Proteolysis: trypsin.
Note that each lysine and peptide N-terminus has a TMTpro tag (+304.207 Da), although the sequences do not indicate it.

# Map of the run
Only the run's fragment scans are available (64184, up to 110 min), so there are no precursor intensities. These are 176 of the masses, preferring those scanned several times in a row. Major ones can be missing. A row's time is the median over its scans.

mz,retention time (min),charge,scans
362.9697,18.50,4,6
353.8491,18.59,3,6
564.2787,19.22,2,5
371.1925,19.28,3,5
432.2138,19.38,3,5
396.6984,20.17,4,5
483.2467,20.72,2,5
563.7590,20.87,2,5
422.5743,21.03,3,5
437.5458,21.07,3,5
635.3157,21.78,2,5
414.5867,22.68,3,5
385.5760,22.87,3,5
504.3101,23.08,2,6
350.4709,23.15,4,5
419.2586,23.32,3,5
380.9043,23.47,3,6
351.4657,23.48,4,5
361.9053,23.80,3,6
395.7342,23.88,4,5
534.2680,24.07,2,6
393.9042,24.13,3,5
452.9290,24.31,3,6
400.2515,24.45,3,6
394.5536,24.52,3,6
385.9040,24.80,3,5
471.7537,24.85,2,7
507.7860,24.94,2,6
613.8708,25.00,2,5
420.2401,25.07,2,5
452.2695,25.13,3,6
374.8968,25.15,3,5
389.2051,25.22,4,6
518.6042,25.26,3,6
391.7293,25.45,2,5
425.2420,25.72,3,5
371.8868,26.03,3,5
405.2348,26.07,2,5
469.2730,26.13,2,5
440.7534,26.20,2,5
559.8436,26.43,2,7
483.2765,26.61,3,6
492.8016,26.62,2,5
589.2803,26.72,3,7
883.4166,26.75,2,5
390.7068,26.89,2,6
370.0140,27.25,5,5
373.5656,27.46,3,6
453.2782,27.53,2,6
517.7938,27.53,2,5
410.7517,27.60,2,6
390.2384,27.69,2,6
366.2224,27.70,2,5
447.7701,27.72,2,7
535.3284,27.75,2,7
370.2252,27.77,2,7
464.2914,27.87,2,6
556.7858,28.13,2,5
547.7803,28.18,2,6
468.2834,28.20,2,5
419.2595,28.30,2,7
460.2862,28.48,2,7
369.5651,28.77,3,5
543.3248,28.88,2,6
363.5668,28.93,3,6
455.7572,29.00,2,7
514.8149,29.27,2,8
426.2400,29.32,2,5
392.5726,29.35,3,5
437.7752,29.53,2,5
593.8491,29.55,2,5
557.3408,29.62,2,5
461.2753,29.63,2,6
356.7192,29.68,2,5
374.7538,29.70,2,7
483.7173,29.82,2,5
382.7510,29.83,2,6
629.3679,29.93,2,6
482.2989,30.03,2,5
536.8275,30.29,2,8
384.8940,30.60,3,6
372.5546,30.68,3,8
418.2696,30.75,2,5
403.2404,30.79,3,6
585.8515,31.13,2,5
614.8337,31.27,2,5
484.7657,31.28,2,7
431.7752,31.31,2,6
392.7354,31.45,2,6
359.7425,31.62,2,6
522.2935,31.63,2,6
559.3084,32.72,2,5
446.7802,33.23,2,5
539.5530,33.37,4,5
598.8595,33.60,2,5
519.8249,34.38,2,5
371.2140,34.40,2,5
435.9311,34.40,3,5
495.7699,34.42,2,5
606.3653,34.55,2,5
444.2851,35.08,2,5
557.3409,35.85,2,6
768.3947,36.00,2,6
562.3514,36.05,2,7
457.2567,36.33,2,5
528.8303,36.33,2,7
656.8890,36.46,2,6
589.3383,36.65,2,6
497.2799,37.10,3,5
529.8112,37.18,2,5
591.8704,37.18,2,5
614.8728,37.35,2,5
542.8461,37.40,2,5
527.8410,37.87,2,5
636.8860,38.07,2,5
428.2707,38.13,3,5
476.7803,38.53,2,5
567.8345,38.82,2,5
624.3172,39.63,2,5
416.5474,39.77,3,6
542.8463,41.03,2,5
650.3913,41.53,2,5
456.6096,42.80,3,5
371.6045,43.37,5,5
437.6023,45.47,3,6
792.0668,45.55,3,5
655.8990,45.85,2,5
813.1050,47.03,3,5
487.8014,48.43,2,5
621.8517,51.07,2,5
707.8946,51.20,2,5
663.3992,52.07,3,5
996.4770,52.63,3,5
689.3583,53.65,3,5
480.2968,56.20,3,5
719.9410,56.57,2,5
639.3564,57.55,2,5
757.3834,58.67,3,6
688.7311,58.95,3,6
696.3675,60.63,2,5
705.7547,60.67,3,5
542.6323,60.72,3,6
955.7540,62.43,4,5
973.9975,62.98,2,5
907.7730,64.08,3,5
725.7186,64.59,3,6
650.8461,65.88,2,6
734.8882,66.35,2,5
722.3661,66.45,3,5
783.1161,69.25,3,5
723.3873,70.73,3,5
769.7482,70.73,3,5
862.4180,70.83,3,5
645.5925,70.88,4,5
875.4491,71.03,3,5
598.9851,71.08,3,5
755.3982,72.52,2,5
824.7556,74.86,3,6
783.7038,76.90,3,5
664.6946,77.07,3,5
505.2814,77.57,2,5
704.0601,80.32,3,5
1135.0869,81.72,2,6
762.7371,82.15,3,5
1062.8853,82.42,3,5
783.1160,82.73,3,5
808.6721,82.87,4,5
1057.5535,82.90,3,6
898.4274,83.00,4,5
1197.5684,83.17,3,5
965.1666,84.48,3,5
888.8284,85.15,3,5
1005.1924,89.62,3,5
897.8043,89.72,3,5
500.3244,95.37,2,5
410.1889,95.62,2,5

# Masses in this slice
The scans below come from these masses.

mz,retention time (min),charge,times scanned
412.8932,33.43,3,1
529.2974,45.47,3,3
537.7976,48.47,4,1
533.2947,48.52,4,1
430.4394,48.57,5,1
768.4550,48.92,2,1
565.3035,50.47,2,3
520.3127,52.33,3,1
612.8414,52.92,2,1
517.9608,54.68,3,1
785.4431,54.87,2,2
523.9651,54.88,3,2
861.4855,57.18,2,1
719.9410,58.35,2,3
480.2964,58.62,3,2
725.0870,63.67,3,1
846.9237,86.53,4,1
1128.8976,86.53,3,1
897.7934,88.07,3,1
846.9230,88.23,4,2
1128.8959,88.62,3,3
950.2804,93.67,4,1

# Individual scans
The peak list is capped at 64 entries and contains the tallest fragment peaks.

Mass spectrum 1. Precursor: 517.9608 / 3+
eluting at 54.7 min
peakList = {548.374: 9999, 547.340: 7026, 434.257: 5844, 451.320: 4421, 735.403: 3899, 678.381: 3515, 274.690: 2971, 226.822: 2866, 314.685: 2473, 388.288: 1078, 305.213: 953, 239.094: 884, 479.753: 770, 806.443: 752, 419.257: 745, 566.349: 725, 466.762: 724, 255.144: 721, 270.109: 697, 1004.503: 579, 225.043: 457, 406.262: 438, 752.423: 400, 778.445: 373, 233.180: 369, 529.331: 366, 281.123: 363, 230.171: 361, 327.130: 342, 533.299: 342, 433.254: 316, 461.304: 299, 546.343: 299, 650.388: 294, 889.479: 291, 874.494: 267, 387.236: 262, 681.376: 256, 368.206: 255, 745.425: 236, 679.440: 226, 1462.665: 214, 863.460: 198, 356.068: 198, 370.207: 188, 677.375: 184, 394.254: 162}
Top hit: EIMGAT[Dehydrated]DPK 0.50 / EIMGATD[Dehydrated]PK 0.40
The fragments leave the site open.
Ion assignments (top candidate):
  270.109 internal AT[Dehydrated]D
  274.690 y(2)++
  305.213 cleaved tag
  327.130 internal GAT[Dehydrated]D
  406.262 a(1)
  434.257 b(1)
  451.320 y(1)
  529.331 b(2)-H2O
  547.340 b(2)
  548.374 y(2)
  650.388 a(3)
  678.381 b(3)
  735.403 b(4)
  778.445 a(5)
  806.443 b(5)
  874.494 y(6)
  889.479 b(6)
  1004.503 b(7)

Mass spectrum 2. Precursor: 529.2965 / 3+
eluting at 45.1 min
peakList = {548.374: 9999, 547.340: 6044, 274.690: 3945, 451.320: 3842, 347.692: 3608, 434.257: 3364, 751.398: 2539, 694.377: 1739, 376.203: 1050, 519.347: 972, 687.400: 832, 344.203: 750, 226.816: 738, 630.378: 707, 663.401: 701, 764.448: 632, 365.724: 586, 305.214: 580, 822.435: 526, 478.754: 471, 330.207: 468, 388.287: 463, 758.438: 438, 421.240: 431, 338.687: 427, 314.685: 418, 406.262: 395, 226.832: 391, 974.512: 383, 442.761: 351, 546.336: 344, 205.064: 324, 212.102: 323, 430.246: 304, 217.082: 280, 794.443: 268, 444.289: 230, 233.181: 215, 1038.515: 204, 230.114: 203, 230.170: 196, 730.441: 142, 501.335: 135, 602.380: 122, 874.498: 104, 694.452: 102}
Top hit: EIM[Oxidation]GATDPK 0.99
Ion assignments:
  205.064 internal M[Oxidation]G
  212.102 internal GAT-H2O
  217.082 internal TD
  230.114 internal GAT
  274.690 y(2)++
  305.214 cleaved tag
  406.262 a(1)
  434.257 b(1)
  451.320 y(1)
  519.347 a(2)
  547.340 b(2)
  548.374 y(2)
  630.378 b(3)-CH4SO
  663.401 y(3)
  687.400 b(4)-CH4SO
  694.377 b(3)
  751.398 b(4)
  758.438 b(5)-CH4SO
  764.448 y(4)
  794.443 a(5)
  822.435 b(5)
  874.498 y(6)-H2O
  974.512 b(7)-CH4SO
  1038.515 b(7)

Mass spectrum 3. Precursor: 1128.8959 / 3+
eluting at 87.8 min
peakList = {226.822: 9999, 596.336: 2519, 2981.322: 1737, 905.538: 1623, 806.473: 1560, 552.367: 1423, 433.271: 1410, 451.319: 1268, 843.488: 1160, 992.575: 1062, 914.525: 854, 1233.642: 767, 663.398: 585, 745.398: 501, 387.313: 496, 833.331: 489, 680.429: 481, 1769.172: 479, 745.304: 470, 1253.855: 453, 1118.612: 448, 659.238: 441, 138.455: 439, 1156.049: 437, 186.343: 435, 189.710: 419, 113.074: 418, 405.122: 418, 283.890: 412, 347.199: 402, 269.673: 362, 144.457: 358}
Top hit: QYPIVSIEDGLDESDWDGFAYQTK 0.99
Ion assignments:
  433.271 b(1)
  451.319 y(1)
  552.367 y(2)
  596.336 b(2)
  663.398 y(3)-NH3
  680.429 y(3)
  806.473 b(4)
  843.488 y(4)
  905.538 b(5)
  914.525 y(5)
  992.575 b(6)
  1118.612 y(7)
  1233.642 y(8)

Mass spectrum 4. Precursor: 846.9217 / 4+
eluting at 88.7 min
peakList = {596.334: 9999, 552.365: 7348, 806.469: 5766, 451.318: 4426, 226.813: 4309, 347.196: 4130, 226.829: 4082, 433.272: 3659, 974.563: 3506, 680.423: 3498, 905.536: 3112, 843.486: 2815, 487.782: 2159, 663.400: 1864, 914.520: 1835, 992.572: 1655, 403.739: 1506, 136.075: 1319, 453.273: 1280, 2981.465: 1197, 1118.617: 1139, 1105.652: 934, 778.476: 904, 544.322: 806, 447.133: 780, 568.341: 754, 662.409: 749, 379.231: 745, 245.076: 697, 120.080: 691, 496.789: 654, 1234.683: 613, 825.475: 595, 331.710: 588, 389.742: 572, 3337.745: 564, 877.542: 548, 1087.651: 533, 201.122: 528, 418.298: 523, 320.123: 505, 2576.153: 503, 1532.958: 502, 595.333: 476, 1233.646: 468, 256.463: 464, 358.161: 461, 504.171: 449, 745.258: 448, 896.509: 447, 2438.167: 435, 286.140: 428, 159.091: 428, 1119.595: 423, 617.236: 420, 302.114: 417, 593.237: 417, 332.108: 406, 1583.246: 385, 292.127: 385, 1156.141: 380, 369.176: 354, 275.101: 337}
The same neutral mass as scan 3, at another charge. Recurring here: scan 3's b(6), y(1), y(2), y(3), y(4), y(5), y(7) and y(8).
Top hit: QYPIVSIEDGLDESDWDGFAYQTK 0.99
Ion assignments:
  120.080 imm. F
  136.075 imm. Y
  159.091 imm. W
  201.122 internal SI
  245.076 internal ED
  286.140 internal DGL
  292.127 internal YQ
  302.114 internal DW
  320.123 internal DGF
  331.710 y(3)-H2O++
  332.108 internal DES
  358.161 internal IED
  433.272 b(1)
  447.133 internal DESD
  451.318 y(1)
  504.171 internal SDWD
  552.365 y(2)
  568.341 a(2)
  596.334 b(2)
  662.409 y(3)-H2O
  663.400 y(3)-NH3
  680.423 y(3)
  778.476 a(4)
  806.469 b(4)
  825.475 y(4)-H2O
  843.486 y(4)
  877.542 a(5)
  896.509 y(5)-H2O
  905.536 b(5)
  914.520 y(5)
  974.563 b(6)-H2O
  992.572 b(6)
  1087.651 b(7)-H2O
  1105.652 b(7)
  1118.617 y(7)
  1233.646 y(8)
  1234.683 b(8)

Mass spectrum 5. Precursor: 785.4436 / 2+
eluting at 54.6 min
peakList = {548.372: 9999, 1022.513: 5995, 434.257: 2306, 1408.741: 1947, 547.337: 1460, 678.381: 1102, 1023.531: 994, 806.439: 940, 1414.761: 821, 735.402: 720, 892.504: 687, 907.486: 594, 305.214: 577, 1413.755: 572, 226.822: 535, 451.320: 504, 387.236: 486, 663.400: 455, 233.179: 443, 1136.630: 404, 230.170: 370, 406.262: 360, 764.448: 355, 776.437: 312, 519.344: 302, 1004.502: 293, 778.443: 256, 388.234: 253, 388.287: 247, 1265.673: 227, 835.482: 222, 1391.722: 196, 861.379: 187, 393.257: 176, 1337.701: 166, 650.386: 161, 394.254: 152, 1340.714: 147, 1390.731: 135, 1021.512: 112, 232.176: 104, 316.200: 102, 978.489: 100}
Compared with scan 2, the neutral mass is about 16.00 Da lighter. Recurring here: scan 2's b(1), b(2), y(1), y(2), y(3) and y(4). Moved by the same mass: scan 2's b(3) to 678.381, b(4) to 735.402, b(5) to 806.439, b(7) to 1022.513.
Top hit: EIMGATDPK 0.99
Ion assignments:
  305.214 cleaved tag
  406.262 a(1)
  434.257 b(1)
  451.320 y(1)
  519.344 a(2)
  547.337 b(2)
  548.372 y(2)
  650.386 a(3)
  663.400 y(3)
  678.381 b(3)
  735.402 b(4)
  764.448 y(4)
  776.437 precursor-H2O++
  778.443 a(5)
  806.439 b(5)
  835.482 y(5)
  892.504 y(6)
  907.486 b(6)
  1004.502 b(7)-H2O
  1022.513 b(7)
  1136.630 y(8)

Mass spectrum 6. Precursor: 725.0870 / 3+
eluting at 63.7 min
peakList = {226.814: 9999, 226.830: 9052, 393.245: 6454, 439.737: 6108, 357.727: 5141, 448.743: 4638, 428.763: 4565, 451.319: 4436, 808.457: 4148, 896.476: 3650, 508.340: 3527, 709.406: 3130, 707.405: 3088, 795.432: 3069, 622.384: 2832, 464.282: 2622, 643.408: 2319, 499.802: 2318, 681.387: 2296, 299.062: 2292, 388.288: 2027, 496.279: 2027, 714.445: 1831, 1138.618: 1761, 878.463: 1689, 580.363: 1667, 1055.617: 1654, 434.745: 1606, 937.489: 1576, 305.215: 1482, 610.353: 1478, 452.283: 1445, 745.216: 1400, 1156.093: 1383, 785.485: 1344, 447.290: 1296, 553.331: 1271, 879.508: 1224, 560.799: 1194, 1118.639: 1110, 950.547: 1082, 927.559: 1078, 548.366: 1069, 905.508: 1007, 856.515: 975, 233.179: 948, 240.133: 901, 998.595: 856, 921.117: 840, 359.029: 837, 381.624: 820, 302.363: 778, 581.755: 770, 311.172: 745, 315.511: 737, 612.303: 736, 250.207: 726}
Top hit: AAPVAAAAAGPAAAVEEK 0.99
Ion assignments:
  305.215 cleaved tag
  447.290 b(2)
  451.319 y(1)
  580.363 y(2)
  643.408 b(4)
  709.406 y(3)
  714.445 b(5)
  785.485 b(6)
  856.515 b(7)
  879.508 y(5)
  927.559 b(8)
  950.547 y(6)
  998.595 b(9)
  1055.617 b(10)
  1118.639 y(8)

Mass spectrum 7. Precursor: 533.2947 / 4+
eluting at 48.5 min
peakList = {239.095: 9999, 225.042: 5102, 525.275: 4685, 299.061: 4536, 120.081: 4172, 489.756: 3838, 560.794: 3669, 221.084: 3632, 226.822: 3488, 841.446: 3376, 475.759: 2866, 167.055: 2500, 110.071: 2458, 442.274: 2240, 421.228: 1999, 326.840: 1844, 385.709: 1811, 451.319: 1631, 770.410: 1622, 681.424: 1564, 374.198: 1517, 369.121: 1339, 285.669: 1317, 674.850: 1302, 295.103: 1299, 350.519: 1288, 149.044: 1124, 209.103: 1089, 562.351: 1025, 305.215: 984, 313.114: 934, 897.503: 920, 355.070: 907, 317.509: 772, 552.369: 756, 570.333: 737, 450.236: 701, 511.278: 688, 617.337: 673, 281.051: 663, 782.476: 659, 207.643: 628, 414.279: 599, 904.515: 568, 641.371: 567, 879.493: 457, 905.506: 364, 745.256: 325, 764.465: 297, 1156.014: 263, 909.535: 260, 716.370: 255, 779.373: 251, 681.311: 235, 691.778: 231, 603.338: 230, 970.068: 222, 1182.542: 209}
Top hit: HQAEAHAAIDT[Dehydrated]FTK 0.70 / HQAEAHAAIDTFT[Dehydrated]K 0.10
The fragments leave the site open.
Ion assignments (top candidate):
  110.071 imm. H
  120.081 imm. F
  209.103 internal AH
  285.669 b(2)++
  305.215 cleaved tag
  326.840 b(6)+++
  350.519 b(7)+++
  374.198 b(8)+++
  385.709 b(4)++
  414.279 a(1)
  421.228 b(5)++
  442.274 b(1)
  450.236 b(10)+++
  451.319 y(1)
  489.756 b(6)++
  525.275 b(7)++
  552.369 y(2)
  560.794 b(8)++
  570.333 b(2)
  617.337 b(9)++
  641.371 b(3)
  674.850 b(10)++
  681.424 y(3)-H2O
  716.370 b(11)++
  764.465 y(4)-H2O
  770.410 b(4)
  782.476 y(4)
  841.446 b(5)
  879.493 y(5)-H2O
  897.503 y(5)

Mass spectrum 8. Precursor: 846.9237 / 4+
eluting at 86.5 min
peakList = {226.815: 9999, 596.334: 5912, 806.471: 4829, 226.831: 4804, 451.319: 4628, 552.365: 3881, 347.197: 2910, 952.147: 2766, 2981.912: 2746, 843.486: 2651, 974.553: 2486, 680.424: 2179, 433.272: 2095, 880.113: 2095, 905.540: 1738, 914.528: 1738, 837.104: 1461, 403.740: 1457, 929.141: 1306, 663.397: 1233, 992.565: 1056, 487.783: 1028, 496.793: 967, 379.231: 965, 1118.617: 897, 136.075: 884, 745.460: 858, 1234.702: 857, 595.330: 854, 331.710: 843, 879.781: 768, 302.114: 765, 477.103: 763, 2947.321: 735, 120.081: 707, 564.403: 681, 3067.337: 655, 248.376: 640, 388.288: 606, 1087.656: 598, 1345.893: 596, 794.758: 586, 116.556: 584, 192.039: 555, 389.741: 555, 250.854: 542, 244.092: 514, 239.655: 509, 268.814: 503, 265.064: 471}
The same neutral mass as scan 3, in a different charge state. Recurring here: scan 3's b(5), b(6), y(1), y(2), y(3), y(4), y(5) and y(7).
Top hit: QYPIVSIEDGLDESDWDGFAYQTK 0.99
Ion assignments:
  120.081 imm. F
  136.075 imm. Y
  302.114 internal DW
  331.710 y(3)-H2O++
  433.272 b(1)
  451.319 y(1)
  552.365 y(2)
  596.334 b(2)
  663.397 y(3)-NH3
  680.424 y(3)
  806.471 b(4)
  843.486 y(4)
  905.540 b(5)
  914.528 y(5)
  974.553 b(6)-H2O
  992.565 b(6)
  1118.617 y(7)
  1234.702 b(8)

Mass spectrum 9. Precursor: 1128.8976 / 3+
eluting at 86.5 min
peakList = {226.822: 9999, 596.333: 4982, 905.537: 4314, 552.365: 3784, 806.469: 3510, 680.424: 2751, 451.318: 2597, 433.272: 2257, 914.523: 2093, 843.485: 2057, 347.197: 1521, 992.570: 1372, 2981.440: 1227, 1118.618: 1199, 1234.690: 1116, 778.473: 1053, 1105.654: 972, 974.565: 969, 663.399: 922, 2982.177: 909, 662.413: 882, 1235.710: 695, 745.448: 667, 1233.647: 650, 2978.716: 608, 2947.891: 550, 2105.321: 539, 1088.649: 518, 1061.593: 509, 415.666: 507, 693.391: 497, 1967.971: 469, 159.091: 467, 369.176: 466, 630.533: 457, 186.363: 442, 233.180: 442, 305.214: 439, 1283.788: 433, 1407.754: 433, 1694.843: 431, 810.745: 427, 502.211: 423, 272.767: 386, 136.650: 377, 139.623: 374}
Same precursor as scan 3. Recurring here: that scan's b(6), y(1), y(2), y(3), y(4), y(5), y(7) and y(8).
Top hit: QYPIVSIEDGLDESDWDGFAYQTK 0.99
Ion assignments:
  159.091 imm. W
  305.214 cleaved tag
  433.272 b(1)
  451.318 y(1)
  552.365 y(2)
  596.333 b(2)
  662.413 y(3)-H2O
  663.399 y(3)-NH3
  680.424 y(3)
  693.391 b(3)
  778.473 a(4)
  806.469 b(4)
  843.485 y(4)
  905.537 b(5)
  914.523 y(5)
  974.565 b(6)-H2O
  992.570 b(6)
  1061.593 y(6)
  1105.654 b(7)
  1118.618 y(7)
  1233.647 y(8)
  1234.690 b(8)

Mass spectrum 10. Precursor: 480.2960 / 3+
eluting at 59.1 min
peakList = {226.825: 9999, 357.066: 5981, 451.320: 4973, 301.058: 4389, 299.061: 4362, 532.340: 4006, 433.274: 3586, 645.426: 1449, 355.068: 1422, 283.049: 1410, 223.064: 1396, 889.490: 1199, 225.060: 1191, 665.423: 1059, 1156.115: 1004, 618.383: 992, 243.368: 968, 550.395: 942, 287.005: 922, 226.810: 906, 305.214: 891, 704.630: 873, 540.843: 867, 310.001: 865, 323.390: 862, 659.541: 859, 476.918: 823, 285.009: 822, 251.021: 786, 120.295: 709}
Top hit: QVLEDVK 0.99
Ion assignments:
  305.214 cleaved tag
  433.274 b(1)
  451.320 y(1)
  532.340 b(2)
  550.395 y(2)
  645.426 b(3)
  665.423 y(3)
  889.490 b(5)

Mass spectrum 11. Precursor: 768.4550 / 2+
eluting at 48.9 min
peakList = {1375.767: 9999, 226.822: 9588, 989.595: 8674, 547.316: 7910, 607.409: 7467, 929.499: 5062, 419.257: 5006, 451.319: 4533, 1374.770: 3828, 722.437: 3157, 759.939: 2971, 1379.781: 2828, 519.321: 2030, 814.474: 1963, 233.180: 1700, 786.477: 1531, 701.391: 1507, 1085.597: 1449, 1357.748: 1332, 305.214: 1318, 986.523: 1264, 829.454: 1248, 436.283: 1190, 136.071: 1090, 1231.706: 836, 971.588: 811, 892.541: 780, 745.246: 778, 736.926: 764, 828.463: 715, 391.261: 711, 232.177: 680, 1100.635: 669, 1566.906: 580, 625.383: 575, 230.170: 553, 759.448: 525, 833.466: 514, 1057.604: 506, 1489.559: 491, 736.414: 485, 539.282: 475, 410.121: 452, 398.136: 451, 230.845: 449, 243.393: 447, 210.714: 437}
Top hit: NQPGIN[Deamidated]GVK 0.99
Ion assignments:
  305.214 cleaved tag
  391.261 a(1)
  419.257 b(1)
  451.319 y(1)
  519.321 a(2)
  539.282 internal PGIN[Deamidated]GV
  547.316 b(2)
  607.409 y(3)
  701.391 b(4)
  722.437 y(4)
  759.448 precursor-H2O++
  759.939 precursor-NH3++
  786.477 a(5)
  814.474 b(5)
  892.541 y(6)
  929.499 b(6)
  986.523 b(7)
  989.595 y(7)
  1085.597 b(8)
  1100.635 y(8)-NH3

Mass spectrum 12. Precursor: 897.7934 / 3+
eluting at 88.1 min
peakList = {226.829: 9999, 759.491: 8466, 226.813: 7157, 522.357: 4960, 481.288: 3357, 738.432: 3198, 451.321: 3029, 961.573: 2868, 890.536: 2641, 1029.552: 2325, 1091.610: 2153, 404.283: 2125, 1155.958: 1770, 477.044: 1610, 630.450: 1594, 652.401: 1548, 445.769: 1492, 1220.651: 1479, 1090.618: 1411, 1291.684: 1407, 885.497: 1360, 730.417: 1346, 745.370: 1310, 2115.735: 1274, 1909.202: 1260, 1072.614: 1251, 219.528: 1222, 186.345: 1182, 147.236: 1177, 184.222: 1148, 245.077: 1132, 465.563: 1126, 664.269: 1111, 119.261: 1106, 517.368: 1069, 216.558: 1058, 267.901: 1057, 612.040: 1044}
Top hit: VLLEMAEEAQDEGSFSEAK 0.99
Ion assignments:
  245.077 internal DE
  404.283 b(1)
  451.321 y(1)
  517.368 b(2)
  522.357 y(2)
  630.450 b(3)
  738.432 y(4)
  759.491 b(4)
  885.497 y(5)
  890.536 b(5)
  961.573 b(6)
  1029.552 y(7)
  1072.614 b(7)-H2O
  1090.618 b(7)

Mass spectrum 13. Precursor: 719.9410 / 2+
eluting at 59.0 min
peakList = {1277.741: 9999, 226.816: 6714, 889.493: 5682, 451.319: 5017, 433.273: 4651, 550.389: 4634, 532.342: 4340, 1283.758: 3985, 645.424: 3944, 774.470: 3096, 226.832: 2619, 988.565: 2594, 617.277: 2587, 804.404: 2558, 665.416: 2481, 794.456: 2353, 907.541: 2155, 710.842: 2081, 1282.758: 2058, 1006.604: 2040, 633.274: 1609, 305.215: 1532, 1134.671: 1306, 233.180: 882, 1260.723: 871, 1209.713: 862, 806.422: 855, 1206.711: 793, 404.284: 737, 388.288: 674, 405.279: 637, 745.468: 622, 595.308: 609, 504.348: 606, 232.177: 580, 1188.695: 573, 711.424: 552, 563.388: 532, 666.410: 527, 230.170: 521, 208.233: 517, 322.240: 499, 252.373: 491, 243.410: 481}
The same neutral mass as scan 10, in a different charge state and at about the same time. Shared peaks include that scan's b(1), b(2), b(3), b(5), y(1), y(2) and y(3).
Top hit: QVLEDVK 0.99
Ion assignments:
  305.215 cleaved tag
  405.279 a(1)
  433.273 b(1)
  451.319 y(1)
  504.348 a(2)
  532.342 b(2)
  550.389 y(2)
  645.424 b(3)
  665.416 y(3)
  711.424 precursor-NH3++
  774.470 b(4)
  794.456 y(4)
  889.493 b(5)
  907.541 y(5)
  988.565 b(6)
  1006.604 y(6)

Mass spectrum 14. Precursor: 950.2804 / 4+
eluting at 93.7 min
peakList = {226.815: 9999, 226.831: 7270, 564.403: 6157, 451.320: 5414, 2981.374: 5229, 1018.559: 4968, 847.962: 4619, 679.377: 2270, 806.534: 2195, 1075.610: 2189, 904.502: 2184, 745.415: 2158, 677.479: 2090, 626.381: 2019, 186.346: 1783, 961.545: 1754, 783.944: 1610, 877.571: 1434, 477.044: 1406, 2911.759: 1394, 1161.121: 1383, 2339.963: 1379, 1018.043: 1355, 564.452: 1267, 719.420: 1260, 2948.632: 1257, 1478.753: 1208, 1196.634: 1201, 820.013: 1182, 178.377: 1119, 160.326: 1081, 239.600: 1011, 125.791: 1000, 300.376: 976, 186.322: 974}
Top hit: SVNDVKADEQILDIGDASAQELAEILK as its M+1 isotope 0.99
Ion assignments:
  451.320 y(1)
  564.403 y(2)
  626.381 b(6)++
  677.479 y(3)
  719.420 b(8)++
  783.944 b(9)++
  806.534 y(4)
  847.962 b(10)++
  877.571 y(5)
  904.502 b(11)++
  1018.559 b(13)++
  1161.121 b(16)++
  1196.634 b(17)++

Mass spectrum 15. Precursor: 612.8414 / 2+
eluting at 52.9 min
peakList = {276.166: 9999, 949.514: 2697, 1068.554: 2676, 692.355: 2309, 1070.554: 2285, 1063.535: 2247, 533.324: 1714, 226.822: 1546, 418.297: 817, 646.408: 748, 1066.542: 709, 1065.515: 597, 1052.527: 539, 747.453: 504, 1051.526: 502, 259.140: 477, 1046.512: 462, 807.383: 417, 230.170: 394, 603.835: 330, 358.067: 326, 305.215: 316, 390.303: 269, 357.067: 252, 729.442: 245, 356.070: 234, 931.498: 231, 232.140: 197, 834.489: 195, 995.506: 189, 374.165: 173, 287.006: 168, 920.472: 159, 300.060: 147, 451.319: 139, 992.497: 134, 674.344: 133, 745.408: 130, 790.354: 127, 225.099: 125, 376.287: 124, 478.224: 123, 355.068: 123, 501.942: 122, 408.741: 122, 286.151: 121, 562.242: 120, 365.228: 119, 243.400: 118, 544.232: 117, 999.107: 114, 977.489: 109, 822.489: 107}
Top hit: LDLTSDTR 0.99
Ion assignments:
  259.140 y(2)-NH3
  276.166 y(2)
  305.215 cleaved tag
  374.165 y(3)-NH3
  390.303 a(1)
  418.297 b(1)
  478.224 y(4)
  533.324 b(2)
  562.242 y(5)-NH3
  603.835 precursor-H2O++
  646.408 b(3)
  674.344 y(6)-H2O
  692.355 y(6)
  729.442 b(4)-H2O
  747.453 b(4)
  790.354 y(7)-NH3
  807.383 y(7)
  834.489 b(5)
  931.498 b(6)-H2O
  949.514 b(6)

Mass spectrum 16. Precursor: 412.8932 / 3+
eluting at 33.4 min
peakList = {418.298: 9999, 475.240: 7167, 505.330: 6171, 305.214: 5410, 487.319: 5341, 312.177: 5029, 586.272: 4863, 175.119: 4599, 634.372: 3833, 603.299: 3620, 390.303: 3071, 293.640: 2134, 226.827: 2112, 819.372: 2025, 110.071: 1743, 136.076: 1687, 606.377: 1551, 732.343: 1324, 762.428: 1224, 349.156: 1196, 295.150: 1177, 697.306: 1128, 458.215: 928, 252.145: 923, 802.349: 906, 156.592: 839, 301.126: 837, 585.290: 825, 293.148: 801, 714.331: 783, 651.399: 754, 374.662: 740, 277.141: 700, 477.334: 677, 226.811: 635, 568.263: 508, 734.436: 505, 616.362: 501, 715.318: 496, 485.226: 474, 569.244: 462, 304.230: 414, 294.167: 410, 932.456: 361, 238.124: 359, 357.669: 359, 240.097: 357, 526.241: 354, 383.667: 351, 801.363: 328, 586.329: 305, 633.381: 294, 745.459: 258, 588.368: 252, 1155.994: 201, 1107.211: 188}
Top hit: LSEQYHR 0.99
Ion assignments:
  110.071 imm. H
  136.076 imm. Y
  156.592 y(2)++
  175.119 y(1)
  238.124 y(3)++
  293.640 y(4)-NH3++
  294.167 y(2)-H2O
  295.150 y(2)-NH3
  301.126 internal YH
  305.214 cleaved tag
  312.177 y(2)
  357.669 y(5)-H2O++
  390.303 a(1)
  418.298 b(1)
  458.215 y(3)-NH3
  475.240 y(3)
  477.334 a(2)
  487.319 b(2)-H2O
  505.330 b(2)
  585.290 y(4)-H2O
  586.272 y(4)-NH3
  603.299 y(4)
  606.377 a(3)
  616.362 b(3)-H2O
  634.372 b(3)
  714.331 y(5)-H2O
  715.318 y(5)-NH3
  732.343 y(5)
  734.436 a(4)
  762.428 b(4)
  801.363 y(6)-H2O
  802.349 y(6)-NH3
  819.372 y(6)

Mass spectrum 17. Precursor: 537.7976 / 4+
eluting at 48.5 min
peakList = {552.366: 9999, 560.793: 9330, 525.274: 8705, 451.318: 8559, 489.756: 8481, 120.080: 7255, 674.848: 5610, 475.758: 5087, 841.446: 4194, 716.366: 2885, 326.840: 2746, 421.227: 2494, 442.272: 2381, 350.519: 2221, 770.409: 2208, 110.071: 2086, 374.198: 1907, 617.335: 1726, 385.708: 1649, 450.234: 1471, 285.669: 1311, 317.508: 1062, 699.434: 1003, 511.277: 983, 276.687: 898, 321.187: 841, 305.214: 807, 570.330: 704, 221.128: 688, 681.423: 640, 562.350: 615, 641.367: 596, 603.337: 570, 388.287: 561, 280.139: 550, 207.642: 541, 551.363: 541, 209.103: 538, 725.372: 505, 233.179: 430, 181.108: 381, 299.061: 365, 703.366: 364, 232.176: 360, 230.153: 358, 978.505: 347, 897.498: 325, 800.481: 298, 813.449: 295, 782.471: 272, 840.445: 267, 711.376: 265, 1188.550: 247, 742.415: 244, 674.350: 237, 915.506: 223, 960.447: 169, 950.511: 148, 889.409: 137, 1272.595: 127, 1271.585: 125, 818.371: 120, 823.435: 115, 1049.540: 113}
Top hit: HQAEAHAAIDTFTK 0.99
Ion assignments:
  110.071 imm. H
  120.080 imm. F
  181.108 internal AH-CO
  209.103 internal AH
  276.687 y(2)++
  280.139 internal AHA
  285.669 b(2)++
  305.214 cleaved tag
  321.187 b(3)++
  326.840 b(6)+++
  350.519 b(7)+++
  374.198 b(8)+++
  385.708 b(4)++
  421.227 b(5)++
  442.272 b(1)
  450.234 b(10)+++
  451.318 y(1)
  489.756 b(6)++
  525.274 b(7)++
  552.366 y(2)
  560.793 b(8)++
  570.330 b(2)
  617.335 b(9)++
  641.367 b(3)
  674.848 b(10)++
  681.423 y(3)-H2O
  699.434 y(3)
  716.366 b(11)-H2O++
  725.372 b(11)++
  742.415 a(4)
  770.409 b(4)
  782.471 y(4)-H2O
  800.481 y(4)
  813.449 a(5)
  823.435 b(5)-H2O
  841.446 b(5)
  897.498 y(5)-H2O
  915.506 y(5)
  950.511 a(6)
  978.505 b(6)
  1049.540 b(7)

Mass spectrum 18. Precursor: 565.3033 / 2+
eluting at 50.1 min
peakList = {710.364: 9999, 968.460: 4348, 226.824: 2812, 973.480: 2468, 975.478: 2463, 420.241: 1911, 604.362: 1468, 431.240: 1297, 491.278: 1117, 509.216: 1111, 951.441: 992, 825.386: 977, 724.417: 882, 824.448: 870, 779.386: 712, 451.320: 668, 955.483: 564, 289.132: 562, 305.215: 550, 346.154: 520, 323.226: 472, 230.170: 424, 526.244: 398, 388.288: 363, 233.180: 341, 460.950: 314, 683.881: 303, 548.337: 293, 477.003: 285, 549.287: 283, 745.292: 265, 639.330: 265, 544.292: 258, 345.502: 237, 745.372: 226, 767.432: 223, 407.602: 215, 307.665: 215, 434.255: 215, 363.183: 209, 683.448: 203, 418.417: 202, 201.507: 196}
Top hit: N[Deamidated]AIYGMR 0.99
Ion assignments:
  289.132 y(2)-NH3
  305.215 cleaved tag
  346.154 y(3)-NH3
  363.183 y(3)
  420.241 b(1)
  491.278 b(2)
  509.216 y(4)-NH3
  526.244 y(4)
  604.362 b(3)
  639.330 y(5)
  710.364 y(6)
  767.432 b(4)
  824.448 b(5)
  955.483 b(6)

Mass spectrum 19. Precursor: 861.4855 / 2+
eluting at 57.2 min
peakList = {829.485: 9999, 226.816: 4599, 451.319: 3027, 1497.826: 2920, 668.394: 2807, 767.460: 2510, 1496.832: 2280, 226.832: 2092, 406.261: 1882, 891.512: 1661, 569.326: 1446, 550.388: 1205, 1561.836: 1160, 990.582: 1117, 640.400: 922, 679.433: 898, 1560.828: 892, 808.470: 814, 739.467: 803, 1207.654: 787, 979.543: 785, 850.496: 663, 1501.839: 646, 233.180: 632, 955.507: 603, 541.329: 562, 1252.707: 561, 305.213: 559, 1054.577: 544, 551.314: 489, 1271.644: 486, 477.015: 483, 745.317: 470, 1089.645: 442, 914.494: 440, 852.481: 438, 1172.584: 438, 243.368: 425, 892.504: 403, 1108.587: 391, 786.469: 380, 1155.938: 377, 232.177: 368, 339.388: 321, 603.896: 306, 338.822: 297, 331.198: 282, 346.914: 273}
Top hit: TYVVM[Oxidation]EEVK 0.99
Ion assignments:
  305.213 cleaved tag
  406.261 b(1)
  451.319 y(1)
  541.329 a(2)
  550.388 y(2)
  551.314 b(2)-H2O
  569.326 b(2)
  640.400 a(3)
  668.394 b(3)
  679.433 y(3)
  739.467 a(4)
  767.460 b(4)
  808.470 y(4)
  829.485 precursor-CH4SO++
  850.496 b(5)-CH4SO
  852.481 precursor-H2O++
  891.512 y(5)-CH4SO
  914.494 b(5)
  955.507 y(5)
  979.543 b(6)-CH4SO
  990.582 y(6)-CH4SO
  1054.577 y(6)
  1089.645 y(7)-CH4SO
  1108.587 b(7)-CH4SO
  1172.584 b(7)
  1207.654 b(8)-CH4SO
  1252.707 y(8)-CH4SO
  1271.644 b(8)

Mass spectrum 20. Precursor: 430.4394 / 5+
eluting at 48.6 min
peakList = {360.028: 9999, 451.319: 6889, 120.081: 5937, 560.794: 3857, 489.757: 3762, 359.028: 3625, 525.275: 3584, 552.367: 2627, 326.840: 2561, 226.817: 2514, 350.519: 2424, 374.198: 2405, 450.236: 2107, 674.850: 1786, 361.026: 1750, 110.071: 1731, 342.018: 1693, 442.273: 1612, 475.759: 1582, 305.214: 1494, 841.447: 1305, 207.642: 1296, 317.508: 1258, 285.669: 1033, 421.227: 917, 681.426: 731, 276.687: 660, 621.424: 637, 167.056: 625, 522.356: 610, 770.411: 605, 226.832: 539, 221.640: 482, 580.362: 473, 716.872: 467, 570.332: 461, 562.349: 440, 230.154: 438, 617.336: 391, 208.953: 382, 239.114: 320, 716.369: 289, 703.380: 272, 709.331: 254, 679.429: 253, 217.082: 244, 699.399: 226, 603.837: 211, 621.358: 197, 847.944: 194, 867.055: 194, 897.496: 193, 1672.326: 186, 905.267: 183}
The same neutral mass as scan 17, at another charge and at about the same time. The peaks in common include scan 17's b(8)++, b(8)+++, b(9)++, b(10)++, b(10)+++, y(1), y(2) and y(2)++.
Top hit: HQAEAHAAIDTFTK 0.99
Ion assignments:
  110.071 imm. H
  120.081 imm. F
  217.082 internal DT
  221.640 b(1)++
  276.687 y(2)++
  285.669 b(2)++
  305.214 cleaved tag
  326.840 b(6)+++
  350.519 b(7)+++
  374.198 b(8)+++
  421.227 b(5)++
  442.273 b(1)
  450.236 b(10)+++
  451.319 y(1)
  489.757 b(6)++
  525.275 b(7)++
  552.367 y(2)
  560.794 b(8)++
  570.332 b(2)
  617.336 b(9)++
  674.850 b(10)++
  681.426 y(3)-H2O
  716.369 b(11)-H2O++
  716.872 b(11)-H2O++ isotope
  770.411 b(4)
  841.447 b(5)
  897.496 y(5)-H2O

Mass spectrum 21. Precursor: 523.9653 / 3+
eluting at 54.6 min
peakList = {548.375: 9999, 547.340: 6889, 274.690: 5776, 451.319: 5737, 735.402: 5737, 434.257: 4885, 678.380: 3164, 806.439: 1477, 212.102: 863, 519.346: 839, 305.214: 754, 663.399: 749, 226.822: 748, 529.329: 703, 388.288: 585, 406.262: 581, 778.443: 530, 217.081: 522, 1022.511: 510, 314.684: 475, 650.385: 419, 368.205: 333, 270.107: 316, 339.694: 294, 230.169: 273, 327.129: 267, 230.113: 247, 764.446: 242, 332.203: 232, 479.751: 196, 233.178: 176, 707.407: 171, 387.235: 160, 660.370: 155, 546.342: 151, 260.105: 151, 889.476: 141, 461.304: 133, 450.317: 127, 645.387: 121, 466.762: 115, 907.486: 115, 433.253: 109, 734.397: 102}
The same neutral mass as scan 5, at another charge and at about the same time. Recurring here: that scan's b(4), b(5), b(6), b(7), y(1), y(2), y(3) and y(4).
Top hit: EIMGATDPK 0.99
Ion assignments:
  212.102 internal GAT-H2O
  217.081 internal TD
  230.113 internal GAT
  260.105 internal MGA
  274.690 y(2)++
  305.214 cleaved tag
  332.203 y(3)++
  406.262 a(1)
  434.257 b(1)
  451.319 y(1)
  519.346 a(2)
  529.329 b(2)-H2O
  547.340 b(2)
  548.375 y(2)
  645.387 y(3)-H2O
  650.385 a(3)
  660.370 b(3)-H2O
  663.399 y(3)
  678.380 b(3)
  707.407 a(4)
  735.402 b(4)
  764.446 y(4)
  778.443 a(5)
  806.439 b(5)
  889.476 b(6)-H2O
  907.486 b(6)
  1022.511 b(7)

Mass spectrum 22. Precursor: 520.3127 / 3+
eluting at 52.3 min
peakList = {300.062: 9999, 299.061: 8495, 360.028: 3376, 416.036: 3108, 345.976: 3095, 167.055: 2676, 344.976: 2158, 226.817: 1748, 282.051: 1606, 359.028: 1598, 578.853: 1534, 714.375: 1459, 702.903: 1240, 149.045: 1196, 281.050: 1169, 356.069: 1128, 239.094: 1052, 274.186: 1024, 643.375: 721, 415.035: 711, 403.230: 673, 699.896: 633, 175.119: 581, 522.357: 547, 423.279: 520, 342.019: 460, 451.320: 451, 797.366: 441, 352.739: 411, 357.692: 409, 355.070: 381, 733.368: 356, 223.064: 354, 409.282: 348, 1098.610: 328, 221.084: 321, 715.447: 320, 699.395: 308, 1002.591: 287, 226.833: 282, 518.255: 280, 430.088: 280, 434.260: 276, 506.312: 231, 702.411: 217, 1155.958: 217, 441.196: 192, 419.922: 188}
Top hit: RAVTIPVDEVR 0.90
Ion assignments:
  175.119 y(1)
  274.186 y(2)
  357.692 y(6)++
  403.230 y(3)
  423.279 b(5)++
  518.255 y(4)
  578.853 b(8)++
  643.375 b(9)++
  714.375 y(6)
  715.447 b(4)-NH3
  1098.610 y(10)

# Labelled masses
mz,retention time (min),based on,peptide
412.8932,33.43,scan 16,LSEQYHR
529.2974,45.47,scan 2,EIM[Oxidation]GATDPK
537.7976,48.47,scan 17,HQAEAHAAIDTFTK
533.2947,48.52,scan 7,HQAEAHAAIDT[Dehydrated]FTK (site uncertain)
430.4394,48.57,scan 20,HQAEAHAAIDTFTK
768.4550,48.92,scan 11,NQPGIN[Deamidated]GVK
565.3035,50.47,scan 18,N[Deamidated]AIYGMR
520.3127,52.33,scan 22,RAVTIPVDEVR
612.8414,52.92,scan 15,LDLTSDTR
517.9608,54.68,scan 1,EIMGAT[Dehydrated]DPK (site uncertain)
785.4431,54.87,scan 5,EIMGATDPK
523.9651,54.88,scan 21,EIMGATDPK
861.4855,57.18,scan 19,TYVVM[Oxidation]EEVK
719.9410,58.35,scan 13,QVLEDVK
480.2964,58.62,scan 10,QVLEDVK
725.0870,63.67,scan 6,AAPVAAAAAGPAAAVEEK
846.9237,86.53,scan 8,QYPIVSIEDGLDESDWDGFAYQTK
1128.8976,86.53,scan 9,QYPIVSIEDGLDESDWDGFAYQTK
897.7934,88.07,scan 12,VLLEMAEEAQDEGSFSEAK
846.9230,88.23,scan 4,QYPIVSIEDGLDESDWDGFAYQTK
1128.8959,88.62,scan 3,QYPIVSIEDGLDESDWDGFAYQTK
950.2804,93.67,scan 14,SVNDVKADEQILDIGDASAQELAEILK as its M+1 isotope